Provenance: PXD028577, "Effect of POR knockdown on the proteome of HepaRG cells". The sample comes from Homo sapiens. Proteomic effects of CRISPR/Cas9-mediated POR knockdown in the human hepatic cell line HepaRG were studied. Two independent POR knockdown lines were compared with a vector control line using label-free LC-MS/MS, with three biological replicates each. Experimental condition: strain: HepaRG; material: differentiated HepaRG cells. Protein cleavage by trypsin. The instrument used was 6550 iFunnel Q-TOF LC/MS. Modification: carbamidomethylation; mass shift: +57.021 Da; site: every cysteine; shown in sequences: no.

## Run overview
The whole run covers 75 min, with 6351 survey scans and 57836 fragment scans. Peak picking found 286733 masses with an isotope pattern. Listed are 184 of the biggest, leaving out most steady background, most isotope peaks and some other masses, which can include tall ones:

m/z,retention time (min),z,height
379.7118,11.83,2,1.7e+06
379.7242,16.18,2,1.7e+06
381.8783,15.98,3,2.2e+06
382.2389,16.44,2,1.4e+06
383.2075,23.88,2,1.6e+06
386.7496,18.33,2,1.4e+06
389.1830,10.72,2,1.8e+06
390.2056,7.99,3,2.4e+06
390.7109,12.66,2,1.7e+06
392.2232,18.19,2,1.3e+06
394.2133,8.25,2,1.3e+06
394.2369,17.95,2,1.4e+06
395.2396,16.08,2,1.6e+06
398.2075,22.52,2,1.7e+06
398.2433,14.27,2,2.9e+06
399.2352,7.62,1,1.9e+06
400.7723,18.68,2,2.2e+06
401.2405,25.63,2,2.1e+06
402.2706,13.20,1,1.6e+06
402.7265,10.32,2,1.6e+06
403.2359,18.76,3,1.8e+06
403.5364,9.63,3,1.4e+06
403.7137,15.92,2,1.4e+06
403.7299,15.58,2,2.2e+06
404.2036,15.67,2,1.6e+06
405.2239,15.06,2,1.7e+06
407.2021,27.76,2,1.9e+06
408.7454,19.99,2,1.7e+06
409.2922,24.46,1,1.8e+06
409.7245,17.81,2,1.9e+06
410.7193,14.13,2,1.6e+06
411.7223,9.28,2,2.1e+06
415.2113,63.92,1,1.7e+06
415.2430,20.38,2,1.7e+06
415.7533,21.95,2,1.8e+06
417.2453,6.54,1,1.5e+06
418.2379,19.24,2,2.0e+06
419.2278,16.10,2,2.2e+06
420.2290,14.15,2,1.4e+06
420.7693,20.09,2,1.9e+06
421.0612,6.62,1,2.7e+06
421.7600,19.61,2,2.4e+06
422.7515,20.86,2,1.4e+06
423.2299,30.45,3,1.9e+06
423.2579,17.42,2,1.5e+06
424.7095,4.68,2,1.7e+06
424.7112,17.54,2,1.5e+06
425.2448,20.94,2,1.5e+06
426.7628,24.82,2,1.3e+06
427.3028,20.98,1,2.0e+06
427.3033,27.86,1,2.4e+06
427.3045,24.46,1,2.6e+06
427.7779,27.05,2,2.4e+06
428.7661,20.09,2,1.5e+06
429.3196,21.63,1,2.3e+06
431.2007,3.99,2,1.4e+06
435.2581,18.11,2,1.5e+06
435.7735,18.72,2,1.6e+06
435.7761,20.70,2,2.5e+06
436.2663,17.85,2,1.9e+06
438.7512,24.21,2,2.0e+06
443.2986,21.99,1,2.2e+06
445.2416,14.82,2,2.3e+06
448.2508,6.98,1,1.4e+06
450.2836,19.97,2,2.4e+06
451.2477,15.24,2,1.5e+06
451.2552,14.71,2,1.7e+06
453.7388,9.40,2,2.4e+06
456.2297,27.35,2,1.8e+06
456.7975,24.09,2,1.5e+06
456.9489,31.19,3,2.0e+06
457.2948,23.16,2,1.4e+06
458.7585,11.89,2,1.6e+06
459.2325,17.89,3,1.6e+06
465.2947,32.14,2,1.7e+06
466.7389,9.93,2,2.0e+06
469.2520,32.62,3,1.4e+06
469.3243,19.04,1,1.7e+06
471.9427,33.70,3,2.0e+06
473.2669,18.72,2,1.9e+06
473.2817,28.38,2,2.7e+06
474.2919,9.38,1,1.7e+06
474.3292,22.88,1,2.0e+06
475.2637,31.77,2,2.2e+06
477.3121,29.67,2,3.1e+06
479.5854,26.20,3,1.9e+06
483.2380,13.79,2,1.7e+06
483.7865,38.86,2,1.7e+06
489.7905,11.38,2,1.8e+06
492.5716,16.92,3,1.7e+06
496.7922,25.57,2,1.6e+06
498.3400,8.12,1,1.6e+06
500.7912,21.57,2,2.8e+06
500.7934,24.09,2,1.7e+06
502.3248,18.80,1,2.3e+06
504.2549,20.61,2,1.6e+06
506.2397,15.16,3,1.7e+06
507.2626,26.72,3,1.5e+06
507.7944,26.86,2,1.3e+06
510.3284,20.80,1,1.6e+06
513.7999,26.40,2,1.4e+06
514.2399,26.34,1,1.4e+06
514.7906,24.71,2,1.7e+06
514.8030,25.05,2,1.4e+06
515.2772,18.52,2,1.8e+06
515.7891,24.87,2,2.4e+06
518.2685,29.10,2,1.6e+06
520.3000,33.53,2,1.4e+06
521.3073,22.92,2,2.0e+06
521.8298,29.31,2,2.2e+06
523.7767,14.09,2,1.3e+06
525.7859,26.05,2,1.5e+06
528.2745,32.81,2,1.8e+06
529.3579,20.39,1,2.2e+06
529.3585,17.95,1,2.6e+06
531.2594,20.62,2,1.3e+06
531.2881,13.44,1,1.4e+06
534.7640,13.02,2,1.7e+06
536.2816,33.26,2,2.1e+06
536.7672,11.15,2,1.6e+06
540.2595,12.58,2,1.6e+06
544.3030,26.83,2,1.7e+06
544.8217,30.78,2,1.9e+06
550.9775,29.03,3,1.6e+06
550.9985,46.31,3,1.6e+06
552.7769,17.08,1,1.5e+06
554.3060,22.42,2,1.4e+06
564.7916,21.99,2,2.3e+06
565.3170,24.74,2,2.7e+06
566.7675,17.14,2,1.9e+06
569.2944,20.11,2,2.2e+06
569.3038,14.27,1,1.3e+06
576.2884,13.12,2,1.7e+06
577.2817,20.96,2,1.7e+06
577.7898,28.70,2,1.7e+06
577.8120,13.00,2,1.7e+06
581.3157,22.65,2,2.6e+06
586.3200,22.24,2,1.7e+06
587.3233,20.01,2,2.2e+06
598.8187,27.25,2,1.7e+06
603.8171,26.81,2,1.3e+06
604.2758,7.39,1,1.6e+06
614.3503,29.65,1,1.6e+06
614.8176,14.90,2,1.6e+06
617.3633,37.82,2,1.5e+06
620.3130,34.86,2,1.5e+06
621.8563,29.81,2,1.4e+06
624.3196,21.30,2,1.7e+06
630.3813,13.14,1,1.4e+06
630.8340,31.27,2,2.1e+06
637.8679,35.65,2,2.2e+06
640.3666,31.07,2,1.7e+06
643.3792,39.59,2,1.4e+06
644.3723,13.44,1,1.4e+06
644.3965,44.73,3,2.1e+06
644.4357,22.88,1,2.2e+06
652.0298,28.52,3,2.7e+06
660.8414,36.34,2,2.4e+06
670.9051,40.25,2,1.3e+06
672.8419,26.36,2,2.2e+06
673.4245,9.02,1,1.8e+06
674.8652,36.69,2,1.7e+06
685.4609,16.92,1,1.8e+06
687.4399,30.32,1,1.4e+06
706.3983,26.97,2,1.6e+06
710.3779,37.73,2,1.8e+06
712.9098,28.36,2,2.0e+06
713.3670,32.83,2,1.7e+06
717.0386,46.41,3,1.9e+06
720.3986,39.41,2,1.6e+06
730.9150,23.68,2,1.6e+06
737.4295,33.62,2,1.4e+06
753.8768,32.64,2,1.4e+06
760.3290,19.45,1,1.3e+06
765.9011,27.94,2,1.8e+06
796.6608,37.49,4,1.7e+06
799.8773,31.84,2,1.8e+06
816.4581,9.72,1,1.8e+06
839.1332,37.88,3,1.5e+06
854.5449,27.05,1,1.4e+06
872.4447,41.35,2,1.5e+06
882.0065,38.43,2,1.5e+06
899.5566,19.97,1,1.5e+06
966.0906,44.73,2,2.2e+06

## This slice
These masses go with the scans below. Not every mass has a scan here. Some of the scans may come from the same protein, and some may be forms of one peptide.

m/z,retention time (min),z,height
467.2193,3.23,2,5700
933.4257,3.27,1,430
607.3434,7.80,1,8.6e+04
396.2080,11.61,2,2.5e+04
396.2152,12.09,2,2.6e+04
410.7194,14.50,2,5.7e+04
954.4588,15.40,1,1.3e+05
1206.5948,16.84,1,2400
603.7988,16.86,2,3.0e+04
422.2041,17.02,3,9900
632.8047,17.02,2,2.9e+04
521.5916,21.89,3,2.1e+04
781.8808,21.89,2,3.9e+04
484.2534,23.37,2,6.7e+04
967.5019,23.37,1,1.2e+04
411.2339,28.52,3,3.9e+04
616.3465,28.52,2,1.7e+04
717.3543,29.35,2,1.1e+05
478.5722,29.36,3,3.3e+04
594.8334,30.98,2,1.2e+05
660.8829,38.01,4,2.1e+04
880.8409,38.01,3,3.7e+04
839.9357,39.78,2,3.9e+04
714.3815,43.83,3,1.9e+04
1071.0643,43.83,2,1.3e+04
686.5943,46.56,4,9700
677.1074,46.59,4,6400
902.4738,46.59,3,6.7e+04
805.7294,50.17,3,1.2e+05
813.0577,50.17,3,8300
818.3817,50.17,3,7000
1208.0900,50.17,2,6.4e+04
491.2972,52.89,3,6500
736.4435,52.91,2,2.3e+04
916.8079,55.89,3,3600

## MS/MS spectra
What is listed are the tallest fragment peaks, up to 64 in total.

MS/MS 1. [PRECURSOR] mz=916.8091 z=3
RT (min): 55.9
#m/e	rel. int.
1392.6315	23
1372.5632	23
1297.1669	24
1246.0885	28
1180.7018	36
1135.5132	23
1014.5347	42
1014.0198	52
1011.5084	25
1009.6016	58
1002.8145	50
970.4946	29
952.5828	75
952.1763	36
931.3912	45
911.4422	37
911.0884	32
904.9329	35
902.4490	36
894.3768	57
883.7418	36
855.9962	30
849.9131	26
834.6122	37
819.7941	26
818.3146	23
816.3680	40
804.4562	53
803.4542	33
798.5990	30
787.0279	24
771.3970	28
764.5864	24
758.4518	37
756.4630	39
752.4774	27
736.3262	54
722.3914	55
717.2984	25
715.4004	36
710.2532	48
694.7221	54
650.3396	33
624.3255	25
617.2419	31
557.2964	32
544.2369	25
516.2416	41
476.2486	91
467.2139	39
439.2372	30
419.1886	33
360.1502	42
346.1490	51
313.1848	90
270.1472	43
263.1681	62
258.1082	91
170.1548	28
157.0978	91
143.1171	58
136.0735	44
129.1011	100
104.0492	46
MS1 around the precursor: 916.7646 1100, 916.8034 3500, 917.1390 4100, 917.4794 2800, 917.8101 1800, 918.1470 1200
Best match: [+43.0058]-IVGYFVSGCDPSIMGIGPVPAISGALK
Chance of being right: 0.40
Other contenders: anything else, probability 0.60
From: 3-ketoacyl-CoA thiolase, mitochondrial (ACAA2, P42765), if the peptide is right
Peaks accounted for:
  129.1011 a1
  136.0735 imm(Y)
  157.0978 b1
  313.1848 b3
  476.2486 b4
  722.3914 b6
  756.4630 y8
  804.4562 y17++
  952.5828 y10
  970.4946 y20++
  1009.6016 y11
  1014.0198 y21++

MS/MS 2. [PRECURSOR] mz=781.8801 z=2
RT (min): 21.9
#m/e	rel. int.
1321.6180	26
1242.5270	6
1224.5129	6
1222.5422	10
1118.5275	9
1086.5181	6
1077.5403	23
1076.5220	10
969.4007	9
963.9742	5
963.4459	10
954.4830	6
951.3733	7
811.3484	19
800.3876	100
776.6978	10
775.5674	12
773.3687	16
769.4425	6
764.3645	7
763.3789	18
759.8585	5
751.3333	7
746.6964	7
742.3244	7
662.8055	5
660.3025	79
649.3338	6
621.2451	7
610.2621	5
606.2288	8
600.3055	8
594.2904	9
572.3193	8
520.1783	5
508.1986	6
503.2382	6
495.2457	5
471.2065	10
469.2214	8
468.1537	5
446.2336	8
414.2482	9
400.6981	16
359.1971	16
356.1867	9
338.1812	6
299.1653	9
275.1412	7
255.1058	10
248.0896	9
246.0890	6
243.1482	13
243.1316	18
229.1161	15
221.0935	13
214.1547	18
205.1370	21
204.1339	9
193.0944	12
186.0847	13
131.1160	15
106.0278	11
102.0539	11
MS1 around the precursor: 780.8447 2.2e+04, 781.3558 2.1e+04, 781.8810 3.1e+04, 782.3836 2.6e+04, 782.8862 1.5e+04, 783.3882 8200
Best match: LQGGMLYPQESPSR
Chance of being right: 0.90
From: Beta-glucuronidase (GUSB, P08236)
Peaks accounted for:
  102.0539 imm(E)
  214.1547 a2
  246.0890 GGM internal
  299.1653 b3
  338.1812 b4-H2O
  356.1867 b4
  359.1971 y3
  400.6981 y7++
  446.2336 y4
  469.2214 b5-H2O
  572.3193 a6
  600.3055 b6
  763.3789 b7
  773.3687 prec-NH3++
  800.3876 y7
  963.4459 y8
  1076.5220 y9
  1321.6180 y12

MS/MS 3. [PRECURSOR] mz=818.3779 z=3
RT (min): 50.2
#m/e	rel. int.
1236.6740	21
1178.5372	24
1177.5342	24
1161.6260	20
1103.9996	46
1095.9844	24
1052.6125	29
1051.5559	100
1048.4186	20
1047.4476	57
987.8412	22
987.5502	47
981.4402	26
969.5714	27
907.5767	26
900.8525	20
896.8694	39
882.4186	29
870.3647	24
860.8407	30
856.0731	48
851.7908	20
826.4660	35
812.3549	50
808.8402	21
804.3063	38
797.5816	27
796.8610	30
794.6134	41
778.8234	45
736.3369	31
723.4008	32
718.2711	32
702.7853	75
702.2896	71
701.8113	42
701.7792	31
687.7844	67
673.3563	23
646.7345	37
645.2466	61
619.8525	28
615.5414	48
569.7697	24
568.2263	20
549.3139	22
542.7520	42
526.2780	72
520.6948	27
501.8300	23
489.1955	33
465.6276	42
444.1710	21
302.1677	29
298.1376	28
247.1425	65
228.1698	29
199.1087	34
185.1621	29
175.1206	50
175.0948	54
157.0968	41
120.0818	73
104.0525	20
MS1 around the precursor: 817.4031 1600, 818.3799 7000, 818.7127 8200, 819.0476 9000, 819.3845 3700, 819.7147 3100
Best match: VFIMDNCEELIPEYLNFIR with a calcium ion in place of two protons (+37.947 Da) (unlocalised)
Chance of being right: 0.40
Other contenders: anything else, probability 0.60
From: Heat shock protein HSP 90-alpha (HSP90AA1, P07900), if the peptide is right
Peaks accounted for:
  104.0525 imm(M)
  120.0818 imm(F)
  175.1206 y1
  247.1425 b2
  526.2780 y8++
  549.3139 y4
  736.3369 y17+++
  1047.4476 y16++
  1051.5559 y8
  1103.9996 y17++
  1177.5342 y18++

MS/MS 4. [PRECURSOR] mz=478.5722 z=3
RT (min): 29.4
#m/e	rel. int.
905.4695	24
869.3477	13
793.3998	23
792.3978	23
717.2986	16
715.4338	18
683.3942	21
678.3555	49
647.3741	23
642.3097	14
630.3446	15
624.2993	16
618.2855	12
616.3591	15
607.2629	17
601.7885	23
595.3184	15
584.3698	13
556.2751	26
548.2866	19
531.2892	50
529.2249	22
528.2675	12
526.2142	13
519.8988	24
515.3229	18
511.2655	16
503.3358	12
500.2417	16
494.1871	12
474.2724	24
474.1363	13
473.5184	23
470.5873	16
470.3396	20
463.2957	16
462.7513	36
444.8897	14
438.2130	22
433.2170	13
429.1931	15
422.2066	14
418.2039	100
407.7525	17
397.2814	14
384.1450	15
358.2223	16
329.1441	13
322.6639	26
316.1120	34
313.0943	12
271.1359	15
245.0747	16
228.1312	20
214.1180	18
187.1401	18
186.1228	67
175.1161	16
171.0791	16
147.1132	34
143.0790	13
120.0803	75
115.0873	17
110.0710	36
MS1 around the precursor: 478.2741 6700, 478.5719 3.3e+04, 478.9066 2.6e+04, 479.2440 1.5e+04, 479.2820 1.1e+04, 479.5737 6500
Best match: NVDEAINFINER
Chance of being right: 0.99
From: Aldehyde dehydrogenase family 3 member A2 (ALDH3A2, P51648)
Peaks accounted for:
  120.0803 imm(F)
  175.1161 y1
  186.1228 a2
  214.1180 b2
  316.1120 DEA internal
  329.1441 b3
  418.2039 y3
  529.2249 b5
  531.2892 y4
  601.7885 y10-H2O++
  624.2993 b6-H2O
  642.3097 b6
  678.3555 y5
  792.3978 y6
  793.3998 y6 13C

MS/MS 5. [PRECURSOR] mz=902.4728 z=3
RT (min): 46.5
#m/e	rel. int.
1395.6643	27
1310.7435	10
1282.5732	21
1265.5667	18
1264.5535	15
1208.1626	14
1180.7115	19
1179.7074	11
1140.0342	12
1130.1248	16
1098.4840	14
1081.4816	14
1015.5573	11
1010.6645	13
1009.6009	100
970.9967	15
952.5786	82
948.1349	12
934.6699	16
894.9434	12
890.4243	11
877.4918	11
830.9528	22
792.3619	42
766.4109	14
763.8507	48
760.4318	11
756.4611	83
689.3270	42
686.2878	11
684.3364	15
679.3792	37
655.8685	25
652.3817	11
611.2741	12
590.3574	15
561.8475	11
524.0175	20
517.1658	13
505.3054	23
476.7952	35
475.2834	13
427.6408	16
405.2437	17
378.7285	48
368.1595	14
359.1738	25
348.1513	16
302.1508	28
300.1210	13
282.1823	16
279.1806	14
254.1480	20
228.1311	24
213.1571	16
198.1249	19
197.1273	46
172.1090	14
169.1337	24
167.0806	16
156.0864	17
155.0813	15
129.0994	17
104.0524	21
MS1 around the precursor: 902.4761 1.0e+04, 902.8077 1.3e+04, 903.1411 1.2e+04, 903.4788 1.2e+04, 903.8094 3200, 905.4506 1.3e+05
Best match: IVGYFVSGCDPSIMGIGPVPAISGALK
Chance of being right: 0.90
From: 3-ketoacyl-CoA thiolase, mitochondrial (ACAA2, P42765)
Peaks accounted for:
  104.0524 imm(M)
  155.0813 GP internal
  169.1337 PV-CO internal
  197.1273 PV internal
  213.1571 b2
  254.1480 GPV internal
  282.1823 PAI internal
  302.1508 IMG internal
  359.1738 MGIG internal
  368.1595 GYF internal
  378.7285 y8++
  475.2834 y5
  476.7952 y10++
  505.3054 y11++
  561.8475 y12++
  590.3574 y13++
  655.8685 y14++
  679.3792 b6
  756.4611 y8
  766.4109 b7
  952.5786 y10
  1009.6009 y11
  1098.4840 b10
  1179.7074 y13
  1264.5535 b12-H2O
  1265.5667 b12-H2O 13C
  1282.5732 b12
  1310.7435 y14
  1395.6643 b13

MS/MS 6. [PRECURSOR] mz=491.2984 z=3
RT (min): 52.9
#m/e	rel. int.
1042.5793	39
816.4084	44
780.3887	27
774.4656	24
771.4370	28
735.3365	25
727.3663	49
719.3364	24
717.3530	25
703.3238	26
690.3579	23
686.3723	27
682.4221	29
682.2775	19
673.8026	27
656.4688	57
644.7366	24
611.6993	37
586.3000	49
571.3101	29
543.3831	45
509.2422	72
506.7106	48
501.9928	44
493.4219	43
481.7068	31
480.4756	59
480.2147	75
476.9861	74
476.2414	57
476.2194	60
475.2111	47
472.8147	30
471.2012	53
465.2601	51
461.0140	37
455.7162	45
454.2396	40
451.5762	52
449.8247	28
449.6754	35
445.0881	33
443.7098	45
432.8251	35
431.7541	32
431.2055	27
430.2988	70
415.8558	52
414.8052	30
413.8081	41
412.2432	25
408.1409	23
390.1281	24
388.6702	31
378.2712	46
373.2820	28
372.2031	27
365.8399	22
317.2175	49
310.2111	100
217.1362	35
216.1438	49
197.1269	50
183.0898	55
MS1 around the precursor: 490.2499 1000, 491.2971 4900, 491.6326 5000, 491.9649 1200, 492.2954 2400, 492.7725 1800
Best match: LTLMEEVLLLGLK
Chance of being right: 0.90
From: Golgi phosphoprotein 3 (GOLPH3, Q9H4A6) (or a close relative)
Peaks accounted for:
  197.1269 b2-H2O
  310.2111 b3-H2O
  317.2175 y3
  378.2712 y7++
  390.1281 MEE internal
  430.2988 y4
  543.3831 y5
  656.4688 y6
  717.3530 b6
  816.4084 b7
  1042.5793 b9

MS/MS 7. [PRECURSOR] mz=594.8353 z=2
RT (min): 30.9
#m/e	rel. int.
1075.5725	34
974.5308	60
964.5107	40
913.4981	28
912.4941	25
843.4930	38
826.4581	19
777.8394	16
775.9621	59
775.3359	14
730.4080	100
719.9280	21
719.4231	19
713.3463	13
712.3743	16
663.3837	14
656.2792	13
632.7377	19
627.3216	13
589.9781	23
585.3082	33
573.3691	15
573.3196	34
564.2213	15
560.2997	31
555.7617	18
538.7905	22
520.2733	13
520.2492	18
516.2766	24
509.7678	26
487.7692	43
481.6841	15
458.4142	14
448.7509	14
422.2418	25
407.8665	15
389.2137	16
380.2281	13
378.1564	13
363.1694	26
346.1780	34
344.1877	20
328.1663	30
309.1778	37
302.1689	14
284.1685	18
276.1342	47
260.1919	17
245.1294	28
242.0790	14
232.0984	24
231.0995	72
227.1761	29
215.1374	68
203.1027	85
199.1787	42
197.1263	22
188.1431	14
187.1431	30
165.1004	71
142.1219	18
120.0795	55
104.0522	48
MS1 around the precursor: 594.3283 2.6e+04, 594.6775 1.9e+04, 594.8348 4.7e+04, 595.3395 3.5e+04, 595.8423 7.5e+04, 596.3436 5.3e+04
Best match: ITMLGIQGDLK
Chance of being right: 0.99
From: Tissue alpha-L-fucosidase (FUCA1, P04066)
Peaks accounted for:
  104.0522 imm(M)
  187.1431 a2
  197.1263 b2-H2O
  215.1374 b2
  260.1919 y2
  328.1663 b3-H2O
  346.1780 b3
  422.2418 y8++
  487.7692 y9++
  516.2766 b5
  560.2997 y5
  730.4080 y7
  826.4581 y8-NH3
  843.4930 y8
  974.5308 y9
  1075.5725 y10

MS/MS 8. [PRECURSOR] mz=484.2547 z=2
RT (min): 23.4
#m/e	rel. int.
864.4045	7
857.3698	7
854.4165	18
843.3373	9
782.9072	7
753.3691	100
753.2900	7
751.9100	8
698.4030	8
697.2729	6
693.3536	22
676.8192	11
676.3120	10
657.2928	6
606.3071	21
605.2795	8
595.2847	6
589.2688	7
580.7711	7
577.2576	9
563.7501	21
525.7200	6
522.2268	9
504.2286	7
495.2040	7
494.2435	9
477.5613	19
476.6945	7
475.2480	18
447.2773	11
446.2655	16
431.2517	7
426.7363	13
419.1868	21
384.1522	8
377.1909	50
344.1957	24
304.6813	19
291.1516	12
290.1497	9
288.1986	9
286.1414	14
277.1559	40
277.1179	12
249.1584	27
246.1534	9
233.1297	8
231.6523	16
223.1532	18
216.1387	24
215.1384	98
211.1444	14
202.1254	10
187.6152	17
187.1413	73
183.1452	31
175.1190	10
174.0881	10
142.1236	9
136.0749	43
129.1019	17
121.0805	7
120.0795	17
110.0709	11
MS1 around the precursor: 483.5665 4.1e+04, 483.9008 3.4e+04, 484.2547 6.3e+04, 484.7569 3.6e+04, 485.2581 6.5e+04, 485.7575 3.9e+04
Best match: ITFCTGIR
Chance of being right: 0.99
From: 26S proteasome non-ATPase regulatory subunit 4 (PSMD4, P55036)
Peaks accounted for:
  120.0795 imm(F)
  175.1190 y1
  187.1413 a2
  215.1384 b2
  288.1986 y2
  344.1957 b3-H2O
  377.1909 y6++
  446.2655 y4
  475.2480 prec-H2O++
  504.2286 b4-H2O
  589.2688 y5-NH3
  605.2795 b5-H2O
  606.3071 y5
  753.3691 y6
  854.4165 y7

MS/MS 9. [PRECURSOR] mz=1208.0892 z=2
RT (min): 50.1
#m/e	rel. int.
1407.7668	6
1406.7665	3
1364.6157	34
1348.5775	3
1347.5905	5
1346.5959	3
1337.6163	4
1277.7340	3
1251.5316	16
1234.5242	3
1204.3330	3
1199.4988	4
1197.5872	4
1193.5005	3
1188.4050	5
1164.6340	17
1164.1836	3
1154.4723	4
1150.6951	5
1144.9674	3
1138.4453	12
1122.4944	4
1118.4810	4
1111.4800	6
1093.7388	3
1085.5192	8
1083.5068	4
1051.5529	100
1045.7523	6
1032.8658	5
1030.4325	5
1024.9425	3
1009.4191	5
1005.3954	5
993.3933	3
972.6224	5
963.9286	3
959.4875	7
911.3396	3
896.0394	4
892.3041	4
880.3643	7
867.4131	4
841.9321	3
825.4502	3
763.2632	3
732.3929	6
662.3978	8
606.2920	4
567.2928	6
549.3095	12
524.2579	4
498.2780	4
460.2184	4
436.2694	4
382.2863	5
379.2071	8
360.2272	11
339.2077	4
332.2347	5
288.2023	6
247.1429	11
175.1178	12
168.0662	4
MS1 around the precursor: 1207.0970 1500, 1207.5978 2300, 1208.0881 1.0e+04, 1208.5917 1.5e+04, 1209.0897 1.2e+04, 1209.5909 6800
Best match: VFIMDNCEELIPEYLNFIR
Chance of being right: 0.99
From: Heat shock protein HSP 90-alpha (HSP90AA1, P07900)
Peaks accounted for:
  175.1178 y1
  247.1429 b2
  288.2023 y2
  332.2347 a3
  360.2272 b3
  549.3095 y4
  606.2920 b5
  662.3978 y5
  825.4502 y6
  880.3643 b7
  1009.4191 b8
  1051.5529 y8
  1138.4453 b9
  1164.6340 y9
  1234.5242 b10-NH3
  1251.5316 b10
  1277.7340 y10
  1346.5959 b11-H2O
  1347.5905 b11-NH3
  1364.6157 b11
  1406.7665 y11

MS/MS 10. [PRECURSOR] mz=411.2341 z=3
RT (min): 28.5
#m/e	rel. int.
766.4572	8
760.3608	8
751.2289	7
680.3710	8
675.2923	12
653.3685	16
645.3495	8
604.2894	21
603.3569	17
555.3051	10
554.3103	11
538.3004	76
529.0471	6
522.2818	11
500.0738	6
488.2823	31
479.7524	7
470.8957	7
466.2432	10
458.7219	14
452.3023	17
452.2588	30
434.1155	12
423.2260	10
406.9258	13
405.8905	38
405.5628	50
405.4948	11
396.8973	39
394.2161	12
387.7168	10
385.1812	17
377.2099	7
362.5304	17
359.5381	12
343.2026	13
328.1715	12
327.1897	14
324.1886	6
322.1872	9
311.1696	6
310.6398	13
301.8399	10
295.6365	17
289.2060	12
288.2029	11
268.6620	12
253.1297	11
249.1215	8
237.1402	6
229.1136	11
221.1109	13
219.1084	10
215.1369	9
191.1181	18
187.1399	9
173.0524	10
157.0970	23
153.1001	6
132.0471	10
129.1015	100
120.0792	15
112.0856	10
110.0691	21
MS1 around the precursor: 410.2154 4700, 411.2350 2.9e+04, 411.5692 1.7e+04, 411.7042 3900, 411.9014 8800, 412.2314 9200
Best match: [+43.0058]-ITAHLVHELR
Chance of being right: 0.85
Other contenders: anything else, probability 0.15
From: 3-ketoacyl-CoA thiolase, mitochondrial (ACAA2, P42765)
Peaks accounted for:
  110.0691 imm(H)
  112.0856 imm(R-NH3)
  129.1015 a1
  157.0970 b1
  288.2029 y2
  311.1696 b3-H2O
  322.1872 AHL internal
  327.1897 y5++
  405.5628 prec-NH3+++
  452.2588 y7++
  466.2432 b4
  538.3004 y9++
  554.3103 y4
  653.3685 y5
  766.4572 y6

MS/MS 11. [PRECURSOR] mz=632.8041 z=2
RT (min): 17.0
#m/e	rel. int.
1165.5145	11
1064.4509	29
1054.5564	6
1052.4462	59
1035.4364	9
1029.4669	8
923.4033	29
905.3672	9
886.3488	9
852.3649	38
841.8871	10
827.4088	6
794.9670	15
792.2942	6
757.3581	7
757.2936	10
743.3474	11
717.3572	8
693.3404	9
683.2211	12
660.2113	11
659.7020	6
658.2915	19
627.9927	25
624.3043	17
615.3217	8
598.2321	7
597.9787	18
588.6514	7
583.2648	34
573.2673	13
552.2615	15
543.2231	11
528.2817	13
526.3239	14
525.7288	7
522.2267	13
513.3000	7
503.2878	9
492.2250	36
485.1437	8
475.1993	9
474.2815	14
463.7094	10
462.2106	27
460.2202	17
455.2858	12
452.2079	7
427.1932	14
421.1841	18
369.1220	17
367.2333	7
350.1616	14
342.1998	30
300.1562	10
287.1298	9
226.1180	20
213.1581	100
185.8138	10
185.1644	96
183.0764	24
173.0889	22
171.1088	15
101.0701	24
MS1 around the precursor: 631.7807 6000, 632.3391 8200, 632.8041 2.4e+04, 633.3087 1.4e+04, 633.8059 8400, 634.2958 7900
Best match: VLEACSIACNK
Chance of being right: 0.99
From: Serine hydroxymethyltransferase, cytosolic (SHMT1, P34896)
Peaks accounted for:
  185.1644 a2
  213.1581 b2
  342.1998 b3
  421.1841 y3
  462.2106 y8++
  475.1993 y4-NH3
  492.2250 y4
  573.2673 b5
  583.2648 y10++
  852.3649 y7
  923.4033 y8
  1052.4462 y9
  1165.5145 y10

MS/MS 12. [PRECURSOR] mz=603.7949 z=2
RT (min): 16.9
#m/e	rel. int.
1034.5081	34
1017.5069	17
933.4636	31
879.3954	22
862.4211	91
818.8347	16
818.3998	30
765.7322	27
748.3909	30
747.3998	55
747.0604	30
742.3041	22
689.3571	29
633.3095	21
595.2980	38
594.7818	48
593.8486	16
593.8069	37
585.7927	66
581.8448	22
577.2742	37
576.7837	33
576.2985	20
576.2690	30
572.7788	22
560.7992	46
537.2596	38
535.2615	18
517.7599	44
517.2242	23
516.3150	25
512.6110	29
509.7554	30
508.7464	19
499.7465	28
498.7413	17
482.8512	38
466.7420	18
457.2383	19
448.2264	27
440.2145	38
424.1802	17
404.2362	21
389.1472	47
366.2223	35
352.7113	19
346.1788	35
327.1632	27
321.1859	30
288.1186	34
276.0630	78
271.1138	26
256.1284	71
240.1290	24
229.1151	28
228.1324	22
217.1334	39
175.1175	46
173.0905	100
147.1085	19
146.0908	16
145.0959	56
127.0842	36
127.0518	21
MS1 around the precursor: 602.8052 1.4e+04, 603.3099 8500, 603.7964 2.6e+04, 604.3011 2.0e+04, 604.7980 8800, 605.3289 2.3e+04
Best match: ATTADGSSILDR
Chance of being right: 0.90
From: COP9 signalosome complex subunit 4 (COPS4, Q9BT78)
Peaks accounted for:
  145.0959 a2
  173.0905 b2
  175.1175 y1
  256.1284 b3-H2O
  288.1186 TAD internal
  327.1632 b4-H2O
  508.7464 y10-H2O++
  516.3150 y4
  517.2242 b6
  517.7599 y10++
  595.2980 prec-NH3++
  747.3998 y7
  862.4211 y8
  933.4636 y9
  1034.5081 y10

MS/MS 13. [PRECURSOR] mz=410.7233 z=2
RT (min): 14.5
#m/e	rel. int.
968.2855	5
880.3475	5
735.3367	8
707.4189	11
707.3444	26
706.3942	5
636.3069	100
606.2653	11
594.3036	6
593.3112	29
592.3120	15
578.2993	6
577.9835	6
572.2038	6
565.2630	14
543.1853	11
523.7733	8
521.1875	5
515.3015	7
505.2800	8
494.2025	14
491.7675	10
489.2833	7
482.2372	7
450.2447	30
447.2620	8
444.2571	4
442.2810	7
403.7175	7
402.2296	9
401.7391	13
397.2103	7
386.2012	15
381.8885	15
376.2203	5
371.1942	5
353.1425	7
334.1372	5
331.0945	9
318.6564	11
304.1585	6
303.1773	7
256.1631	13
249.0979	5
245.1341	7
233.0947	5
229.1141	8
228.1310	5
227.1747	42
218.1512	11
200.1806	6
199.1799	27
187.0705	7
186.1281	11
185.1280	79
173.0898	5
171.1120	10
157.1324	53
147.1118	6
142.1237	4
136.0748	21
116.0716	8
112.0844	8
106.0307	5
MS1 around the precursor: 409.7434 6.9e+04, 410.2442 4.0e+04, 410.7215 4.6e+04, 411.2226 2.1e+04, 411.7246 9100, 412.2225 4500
Best match: LAADFQR
Chance of being right: 0.90
From: E3 UFM1-protein ligase 1 (UFL1, O94874)
Peaks accounted for:
  157.1324 a2
  185.1280 b2
  187.0705 AD internal
  256.1631 b3
  303.1773 y2
  318.6564 y5++
  334.1372 ADF internal
  371.1942 b4
  450.2447 y3
  565.2630 y4
  636.3069 y5
  707.3444 y6

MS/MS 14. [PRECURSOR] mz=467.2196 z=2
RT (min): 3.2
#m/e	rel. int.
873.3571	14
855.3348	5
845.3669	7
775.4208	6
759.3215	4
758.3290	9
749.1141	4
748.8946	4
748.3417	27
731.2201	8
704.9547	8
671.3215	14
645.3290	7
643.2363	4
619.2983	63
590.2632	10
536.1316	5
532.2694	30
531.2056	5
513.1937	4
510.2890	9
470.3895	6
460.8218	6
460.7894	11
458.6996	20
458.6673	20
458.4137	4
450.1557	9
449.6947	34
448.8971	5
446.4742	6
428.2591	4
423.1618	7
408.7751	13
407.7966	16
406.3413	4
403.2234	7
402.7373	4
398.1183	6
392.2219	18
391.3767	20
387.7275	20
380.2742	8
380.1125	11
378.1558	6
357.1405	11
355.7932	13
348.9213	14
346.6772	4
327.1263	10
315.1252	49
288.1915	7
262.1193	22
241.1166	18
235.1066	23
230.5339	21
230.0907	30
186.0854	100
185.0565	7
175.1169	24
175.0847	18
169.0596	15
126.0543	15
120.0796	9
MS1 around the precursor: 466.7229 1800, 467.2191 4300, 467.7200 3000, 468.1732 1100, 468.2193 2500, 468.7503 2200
Best match: ANESEEVR
Chance of being right: 0.95
From: Calpain small subunit 1 (CAPNS1, P04632)
Peaks accounted for:
  169.0596 b2-NH3
  175.1169 y1
  186.0854 b2
  315.1252 b3
  403.2234 y3
  458.6996 prec-NH3++
  513.1937 b5-H2O
  531.2056 b5
  532.2694 y4
  619.2983 y5
  748.3417 y6
  759.3215 b7
  845.3669 y7-NH3

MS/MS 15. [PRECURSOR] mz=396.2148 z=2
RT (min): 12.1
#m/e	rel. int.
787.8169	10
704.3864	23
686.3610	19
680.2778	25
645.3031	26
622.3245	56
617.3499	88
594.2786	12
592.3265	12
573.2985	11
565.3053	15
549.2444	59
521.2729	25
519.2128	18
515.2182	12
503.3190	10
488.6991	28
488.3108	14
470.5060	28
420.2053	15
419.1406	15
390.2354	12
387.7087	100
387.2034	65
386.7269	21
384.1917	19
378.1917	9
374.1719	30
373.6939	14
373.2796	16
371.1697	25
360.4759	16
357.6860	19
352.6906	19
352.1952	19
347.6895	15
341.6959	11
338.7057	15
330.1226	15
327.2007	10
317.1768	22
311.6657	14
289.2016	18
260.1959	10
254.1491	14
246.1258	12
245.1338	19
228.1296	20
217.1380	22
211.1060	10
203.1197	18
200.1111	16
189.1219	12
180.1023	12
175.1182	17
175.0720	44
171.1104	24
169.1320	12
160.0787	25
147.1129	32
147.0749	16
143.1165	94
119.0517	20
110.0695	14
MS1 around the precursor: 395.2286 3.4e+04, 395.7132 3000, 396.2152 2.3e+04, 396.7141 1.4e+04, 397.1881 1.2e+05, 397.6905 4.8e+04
Best match: SSEDIIK
Chance of being right: 0.85
Other contenders: anything else, probability 0.15
From: Actin-binding LIM protein 1 (ABLIM1, O14639) (or a close relative)
Peaks accounted for:
  147.0749 a2
  147.1129 y1
  175.0720 b2
  260.1959 y2
  352.6906 y6++
  373.2796 y3
  387.2034 prec-H2O++
  419.1406 b4
  488.3108 y4
  617.3499 y5
  645.3031 b6
  686.3610 y6-H2O
  704.3864 y6

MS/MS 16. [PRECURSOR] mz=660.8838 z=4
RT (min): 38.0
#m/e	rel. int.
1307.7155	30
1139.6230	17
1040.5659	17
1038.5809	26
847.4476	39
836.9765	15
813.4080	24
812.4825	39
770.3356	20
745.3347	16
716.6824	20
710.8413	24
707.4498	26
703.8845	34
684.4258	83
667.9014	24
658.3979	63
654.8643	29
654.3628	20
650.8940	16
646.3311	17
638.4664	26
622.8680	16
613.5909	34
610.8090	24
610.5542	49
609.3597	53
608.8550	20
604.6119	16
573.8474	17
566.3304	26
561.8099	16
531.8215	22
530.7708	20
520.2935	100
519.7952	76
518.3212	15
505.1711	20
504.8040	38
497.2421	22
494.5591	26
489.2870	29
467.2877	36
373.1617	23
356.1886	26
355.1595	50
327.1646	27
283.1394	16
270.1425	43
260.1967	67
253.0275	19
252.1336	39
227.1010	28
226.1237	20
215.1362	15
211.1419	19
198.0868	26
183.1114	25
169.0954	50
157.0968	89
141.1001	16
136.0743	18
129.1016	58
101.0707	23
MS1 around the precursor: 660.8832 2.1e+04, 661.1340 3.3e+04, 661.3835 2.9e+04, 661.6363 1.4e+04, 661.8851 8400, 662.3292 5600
Best match: GVAGALRPLVQATVPATPEQPVLDLK
Chance of being right: 0.90
From: Putative cytochrome b-c1 complex subunit Rieske-like protein 1 (UQCRFS1P1, P0C7P4) (or a close relative)
Peaks accounted for:
  101.0707 imm(Q)
  129.1016 a2
  157.0968 b2
  252.1336 PAT-H2O internal
  260.1967 y2
  270.1425 PAT internal
  355.1595 PEQ internal
  356.1886 b5
  519.7952 y9++
  531.8215 b11++
  561.8099 y10-NH3++
  608.8550 b13-H2O++
  609.3597 b13-NH3++
  654.3628 y12++
  654.8643 y12++ 13C
  658.3979 b14-H2O++
  684.4258 y6
  703.8845 y13++
  812.4825 y7
  1038.5809 y9
  1139.6230 y10
  1307.7155 y12

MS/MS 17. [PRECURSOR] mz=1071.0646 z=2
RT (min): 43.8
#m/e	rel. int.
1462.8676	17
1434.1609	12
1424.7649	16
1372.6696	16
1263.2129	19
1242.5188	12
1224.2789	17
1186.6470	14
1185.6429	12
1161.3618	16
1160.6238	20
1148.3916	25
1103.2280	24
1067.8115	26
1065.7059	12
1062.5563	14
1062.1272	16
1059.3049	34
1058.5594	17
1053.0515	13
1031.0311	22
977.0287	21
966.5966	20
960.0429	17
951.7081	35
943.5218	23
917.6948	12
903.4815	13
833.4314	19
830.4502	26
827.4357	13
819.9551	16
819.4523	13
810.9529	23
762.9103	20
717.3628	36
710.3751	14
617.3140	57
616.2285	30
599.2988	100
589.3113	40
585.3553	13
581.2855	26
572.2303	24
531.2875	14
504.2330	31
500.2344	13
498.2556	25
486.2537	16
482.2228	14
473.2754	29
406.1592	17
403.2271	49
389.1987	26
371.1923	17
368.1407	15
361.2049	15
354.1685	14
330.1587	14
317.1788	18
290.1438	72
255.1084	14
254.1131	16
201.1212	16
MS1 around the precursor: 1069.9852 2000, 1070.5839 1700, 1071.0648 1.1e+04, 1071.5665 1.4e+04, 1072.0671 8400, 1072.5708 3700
Best match: TSTVDLPIENQLLWQIDR
Chance of being right: 0.99
From: Heat shock 70 kDa protein 4 (HSPA4, P34932)
Peaks accounted for:
  201.1212 TV internal
  290.1438 y2
  361.2049 a4
  371.1923 b4-H2O
  389.1987 b4
  403.2271 y3
  504.2330 b5
  531.2875 y4
  599.2988 b6-H2O
  617.3140 b6
  717.3628 y5
  762.9103 y12++
  810.9529 y13-NH3++
  819.4523 y13++
  819.9551 y13++ 13C
  827.4357 b8
  830.4502 y6
  943.5218 y7
  977.0287 y16++
  1062.5563 prec-NH3++
  1185.6429 y9
  1186.6470 y9 13C
  1424.7649 b13

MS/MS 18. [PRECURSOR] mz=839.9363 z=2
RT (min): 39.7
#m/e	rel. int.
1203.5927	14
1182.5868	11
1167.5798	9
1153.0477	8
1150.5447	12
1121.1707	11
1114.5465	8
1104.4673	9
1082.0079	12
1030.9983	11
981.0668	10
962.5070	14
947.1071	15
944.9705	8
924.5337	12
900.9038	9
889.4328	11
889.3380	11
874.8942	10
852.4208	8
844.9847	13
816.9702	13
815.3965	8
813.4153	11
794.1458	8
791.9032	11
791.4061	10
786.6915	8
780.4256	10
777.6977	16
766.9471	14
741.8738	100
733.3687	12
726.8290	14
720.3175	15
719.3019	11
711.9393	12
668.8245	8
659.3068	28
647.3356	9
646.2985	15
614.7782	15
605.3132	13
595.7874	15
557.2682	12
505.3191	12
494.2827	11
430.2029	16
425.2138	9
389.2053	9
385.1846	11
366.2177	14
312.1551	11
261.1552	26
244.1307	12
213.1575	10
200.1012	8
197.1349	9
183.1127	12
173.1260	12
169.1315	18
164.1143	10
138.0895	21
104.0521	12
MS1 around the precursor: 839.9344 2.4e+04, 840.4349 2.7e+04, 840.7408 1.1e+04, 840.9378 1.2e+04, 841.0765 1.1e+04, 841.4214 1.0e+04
Best match: no confident match

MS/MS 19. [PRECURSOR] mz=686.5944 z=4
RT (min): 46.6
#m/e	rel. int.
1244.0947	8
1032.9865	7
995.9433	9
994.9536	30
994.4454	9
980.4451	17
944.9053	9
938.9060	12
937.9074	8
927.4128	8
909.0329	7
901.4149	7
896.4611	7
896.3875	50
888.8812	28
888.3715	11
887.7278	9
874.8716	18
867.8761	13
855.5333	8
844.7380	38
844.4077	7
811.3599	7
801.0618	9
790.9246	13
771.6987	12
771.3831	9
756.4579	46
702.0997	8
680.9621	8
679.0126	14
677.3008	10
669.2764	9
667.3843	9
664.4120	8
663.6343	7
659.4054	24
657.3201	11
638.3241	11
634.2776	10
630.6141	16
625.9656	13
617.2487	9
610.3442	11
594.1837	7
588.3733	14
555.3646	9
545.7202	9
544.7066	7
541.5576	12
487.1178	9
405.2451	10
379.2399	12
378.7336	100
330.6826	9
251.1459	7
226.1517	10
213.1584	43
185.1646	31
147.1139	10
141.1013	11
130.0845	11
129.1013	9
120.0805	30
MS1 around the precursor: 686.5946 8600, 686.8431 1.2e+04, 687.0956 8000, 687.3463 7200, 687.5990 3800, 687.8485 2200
Best match: IVGYFVSGCDPSIMGIGPVPAISGALK plus a potassium ion in place of a proton (+37.956 Da), site not determined
Chance of being right: 0.40
Other contenders: anything else, probability 0.60
From: 3-ketoacyl-CoA thiolase, mitochondrial (ACAA2, P42765), if the peptide is right
Peaks accounted for:
  120.0805 imm(F)
  129.1013 y1-H2O
  130.0845 y1-NH3
  147.1139 y1
  185.1646 a2
  213.1584 b2
  378.7336 y8++
  588.3733 y6
  659.4054 y7
  756.4579 y8
  855.5333 y9
  1032.9865 y21++

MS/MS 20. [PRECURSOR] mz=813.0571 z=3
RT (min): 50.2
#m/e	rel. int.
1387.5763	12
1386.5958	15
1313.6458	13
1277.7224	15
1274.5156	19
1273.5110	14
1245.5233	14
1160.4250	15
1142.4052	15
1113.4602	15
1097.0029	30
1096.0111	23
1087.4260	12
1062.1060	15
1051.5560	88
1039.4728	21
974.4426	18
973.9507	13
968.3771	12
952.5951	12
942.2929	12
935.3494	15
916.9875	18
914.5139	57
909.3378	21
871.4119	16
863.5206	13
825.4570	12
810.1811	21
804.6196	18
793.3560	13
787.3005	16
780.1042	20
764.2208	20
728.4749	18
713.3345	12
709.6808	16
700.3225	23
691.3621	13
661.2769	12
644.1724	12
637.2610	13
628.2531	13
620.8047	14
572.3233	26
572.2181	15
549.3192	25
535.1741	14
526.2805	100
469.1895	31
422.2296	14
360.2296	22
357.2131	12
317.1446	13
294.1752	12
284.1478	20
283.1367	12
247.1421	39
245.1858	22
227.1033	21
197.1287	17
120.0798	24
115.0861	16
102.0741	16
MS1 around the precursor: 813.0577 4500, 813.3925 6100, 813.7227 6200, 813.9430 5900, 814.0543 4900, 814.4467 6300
Best match: VFIMDNCEELIPEYLNFIR, carrying a sodium ion in place of a proton (+21.982 Da) at an undetermined site
Chance of being right: 0.40
Other contenders: anything else, probability 0.60
From: Heat shock protein HSP 90-alpha (HSP90AA1, P07900), if the peptide is right
Peaks accounted for:
  120.0798 imm(F)
  247.1421 b2
  360.2296 b3
  526.2805 y8++
  549.3192 y4
  825.4570 y6
  973.9507 y15++
  1039.4728 y16++
  1051.5560 y8
  1096.0111 y17++
  1142.4052 b9-H2O
  1160.4250 b9
  1245.5233 a10
  1273.5110 b10
  1274.5156 b10 13C
  1277.7224 y10
  1386.5958 b11

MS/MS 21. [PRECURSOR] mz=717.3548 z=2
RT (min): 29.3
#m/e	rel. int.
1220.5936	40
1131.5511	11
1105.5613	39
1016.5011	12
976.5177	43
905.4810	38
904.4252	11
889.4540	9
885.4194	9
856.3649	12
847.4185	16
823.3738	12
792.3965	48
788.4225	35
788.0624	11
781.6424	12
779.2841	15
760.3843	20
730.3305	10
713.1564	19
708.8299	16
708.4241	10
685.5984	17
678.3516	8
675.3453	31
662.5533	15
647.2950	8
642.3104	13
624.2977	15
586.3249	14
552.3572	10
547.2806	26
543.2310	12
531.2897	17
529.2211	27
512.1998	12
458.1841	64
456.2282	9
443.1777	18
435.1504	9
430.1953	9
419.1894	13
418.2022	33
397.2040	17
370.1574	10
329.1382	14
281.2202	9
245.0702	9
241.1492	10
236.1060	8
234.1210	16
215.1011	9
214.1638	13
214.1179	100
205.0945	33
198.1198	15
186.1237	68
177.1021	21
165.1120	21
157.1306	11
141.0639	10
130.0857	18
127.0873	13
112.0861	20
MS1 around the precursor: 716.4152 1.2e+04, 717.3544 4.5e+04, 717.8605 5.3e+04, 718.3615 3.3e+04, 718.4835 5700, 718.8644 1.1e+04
Same neutral mass as scan 4, in a different charge state and at about the same time. Recurring here: scan 4's b2, b5, b6, y3, y4, y5 and y6.
Best match: NVDEAINFINER
Chance of being right: 0.99
From: Aldehyde dehydrogenase family 3 member A2 (ALDH3A2, P51648)
Peaks accounted for:
  112.0861 imm(R-NH3)
  186.1237 a2
  214.1179 b2
  215.1011 VD internal
  418.2022 y3
  430.1953 a4
  458.1841 b4
  512.1998 b5-NH3
  529.2211 b5
  531.2897 y4
  624.2977 b6-H2O
  642.3104 b6
  678.3516 y5
  708.8299 prec-NH3++
  792.3965 y6
  905.4810 y7
  976.5177 y8
  1016.5011 b9
  1105.5613 y9
  1220.5936 y10
Probable co-eluting peptide: GFVDDIIQPSSTR (2+, m/z 717.86): b2 205.0945, b4 419.1894, y5 547.2806, b7 760.3843, y7 788.4225

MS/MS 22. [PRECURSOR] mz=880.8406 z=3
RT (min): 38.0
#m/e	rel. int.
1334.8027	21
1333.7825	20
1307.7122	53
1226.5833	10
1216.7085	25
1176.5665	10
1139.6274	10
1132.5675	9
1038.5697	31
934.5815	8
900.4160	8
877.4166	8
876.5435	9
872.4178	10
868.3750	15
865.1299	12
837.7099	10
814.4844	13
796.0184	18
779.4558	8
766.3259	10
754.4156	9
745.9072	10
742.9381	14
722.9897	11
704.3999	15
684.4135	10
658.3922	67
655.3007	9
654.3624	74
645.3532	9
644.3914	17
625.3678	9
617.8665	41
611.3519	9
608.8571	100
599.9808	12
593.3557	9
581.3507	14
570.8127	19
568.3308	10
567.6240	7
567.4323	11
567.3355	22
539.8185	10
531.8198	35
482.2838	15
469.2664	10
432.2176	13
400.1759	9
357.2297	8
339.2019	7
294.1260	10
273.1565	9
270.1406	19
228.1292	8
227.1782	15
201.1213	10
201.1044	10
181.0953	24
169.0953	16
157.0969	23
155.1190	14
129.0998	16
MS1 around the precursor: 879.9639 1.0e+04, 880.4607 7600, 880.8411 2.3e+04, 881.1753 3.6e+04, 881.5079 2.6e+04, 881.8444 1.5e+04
The same neutral mass as scan 16, in a different charge state and at about the same time. Shared peaks include that scan's b2, b11++, y6, y9, y10, y12 and y12++.
Best match: GVAGALRPLVQATVPATPEQPVLDLK
Chance of being right: 0.90
From: Putative cytochrome b-c1 complex subunit Rieske-like protein 1 (UQCRFS1P1, P0C7P4) (or a close relative)
Peaks accounted for:
  129.0998 a2
  157.0969 b2
  169.0953 PA internal
  201.1213 TV internal
  228.1292 b3
  270.1406 PAT internal
  469.2664 b6
  531.8198 b11++
  567.3355 b12++
  608.8571 b13-H2O++
  617.8665 b13++
  625.3678 b7
  645.3532 y12-H2O++
  654.3624 y12++
  658.3922 b14-H2O++
  684.4135 y6
  742.9381 b16-NH3++
  745.9072 y14-NH3++
  754.4156 y14++
  934.5815 b10
  1038.5697 y9
  1139.6274 y10
  1216.7085 b13-H2O
  1307.7122 y12
  1333.7825 b14

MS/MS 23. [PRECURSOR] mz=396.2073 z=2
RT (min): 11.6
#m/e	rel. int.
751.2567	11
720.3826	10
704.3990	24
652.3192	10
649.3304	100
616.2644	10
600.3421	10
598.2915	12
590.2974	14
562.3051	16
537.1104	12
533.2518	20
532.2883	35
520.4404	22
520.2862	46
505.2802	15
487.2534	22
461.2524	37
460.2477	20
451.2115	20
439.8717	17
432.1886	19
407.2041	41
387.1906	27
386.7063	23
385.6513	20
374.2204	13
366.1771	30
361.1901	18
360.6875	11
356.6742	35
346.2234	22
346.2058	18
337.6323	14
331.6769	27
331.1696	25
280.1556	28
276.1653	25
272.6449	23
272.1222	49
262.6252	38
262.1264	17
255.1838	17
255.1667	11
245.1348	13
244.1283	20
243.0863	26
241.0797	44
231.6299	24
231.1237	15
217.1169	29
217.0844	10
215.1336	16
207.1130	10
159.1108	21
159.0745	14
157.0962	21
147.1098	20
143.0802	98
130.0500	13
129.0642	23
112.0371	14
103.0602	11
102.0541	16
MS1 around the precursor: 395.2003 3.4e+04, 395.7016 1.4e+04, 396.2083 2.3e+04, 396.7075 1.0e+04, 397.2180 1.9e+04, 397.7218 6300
Best match: AAELMTR
Chance of being right: 0.99
From: Afadin (AFDN, P55196)
Peaks accounted for:
  102.0541 imm(E)
  143.0802 b2
  244.1283 a3
  272.1222 b3
  276.1653 y2
  360.6875 y6++
  407.2041 y3
  520.2862 y4
  649.3304 y5

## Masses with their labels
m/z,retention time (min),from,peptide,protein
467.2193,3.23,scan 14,ANESEEVR,CAPNS1
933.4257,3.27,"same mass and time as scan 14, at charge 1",ANESEEVR,CAPNS1
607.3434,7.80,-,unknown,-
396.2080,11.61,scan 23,AAELMTR,AFDN
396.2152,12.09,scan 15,SSEDIIK,ABLIM1 (or a close relative)
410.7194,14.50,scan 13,LAADFQR,UFL1
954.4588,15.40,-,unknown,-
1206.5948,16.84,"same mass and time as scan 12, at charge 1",ATTADGSSILDR,COPS4
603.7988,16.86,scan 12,ATTADGSSILDR,COPS4
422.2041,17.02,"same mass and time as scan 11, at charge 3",VLEACSIACNK,SHMT1
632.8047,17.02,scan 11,VLEACSIACNK,SHMT1
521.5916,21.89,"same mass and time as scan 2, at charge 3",LQGGMLYPQESPSR,GUSB
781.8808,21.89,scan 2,LQGGMLYPQESPSR,GUSB
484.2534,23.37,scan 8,ITFCTGIR,PSMD4
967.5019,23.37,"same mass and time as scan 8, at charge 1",ITFCTGIR,PSMD4
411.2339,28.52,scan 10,[+43.0058]-ITAHLVHELR,ACAA2
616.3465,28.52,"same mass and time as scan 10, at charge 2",[+43.0058]-ITAHLVHELR,ACAA2
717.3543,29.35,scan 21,NVDEAINFINER,ALDH3A2
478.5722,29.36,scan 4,NVDEAINFINER,ALDH3A2
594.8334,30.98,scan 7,ITMLGIQGDLK,FUCA1
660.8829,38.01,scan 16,GVAGALRPLVQATVPATPEQPVLDLK,UQCRFS1P1 (or a close relative)
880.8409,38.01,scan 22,GVAGALRPLVQATVPATPEQPVLDLK,UQCRFS1P1 (or a close relative)
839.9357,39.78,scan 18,unknown,-
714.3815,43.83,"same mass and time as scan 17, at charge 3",TSTVDLPIENQLLWQIDR,HSPA4
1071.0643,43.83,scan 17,TSTVDLPIENQLLWQIDR,HSPA4
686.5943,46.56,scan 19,"IVGYFVSGCDPSIMGIGPVPAISGALK and a potassium ion in place of a proton (+37.956 Da), position not fixed by the fragments (only a guess)","ACAA2, if the peptide is right"
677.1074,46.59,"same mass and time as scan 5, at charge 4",IVGYFVSGCDPSIMGIGPVPAISGALK,ACAA2
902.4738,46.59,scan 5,IVGYFVSGCDPSIMGIGPVPAISGALK,ACAA2
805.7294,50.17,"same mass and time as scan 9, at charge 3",VFIMDNCEELIPEYLNFIR,HSP90AA1
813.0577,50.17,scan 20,VFIMDNCEELIPEYLNFIR + a sodium ion in place of a proton (+21.982 Da) (site open) (only a guess),"HSP90AA1, if the peptide is right"
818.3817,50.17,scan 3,"VFIMDNCEELIPEYLNFIR plus a calcium ion in place of two protons (+37.947 Da), site not determined (only a guess)","HSP90AA1, if the peptide is right"
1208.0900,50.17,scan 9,VFIMDNCEELIPEYLNFIR,HSP90AA1
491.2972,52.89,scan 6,LTLMEEVLLLGLK,GOLPH3 (or a close relative)
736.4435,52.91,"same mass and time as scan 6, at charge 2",LTLMEEVLLLGLK,GOLPH3 (or a close relative)
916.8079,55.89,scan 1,[+43.0058]-IVGYFVSGCDPSIMGIGPVPAISGALK (only a guess),"ACAA2, if the peptide is right"

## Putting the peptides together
- Scans 5 and 10: 2 peptides of 3-ketoacyl-CoA thiolase, mitochondrial (ACAA2, P42765). These scans cover residues 279-305 and 361-370 of its 397 residues. Scans 1 and 19 may belong here too.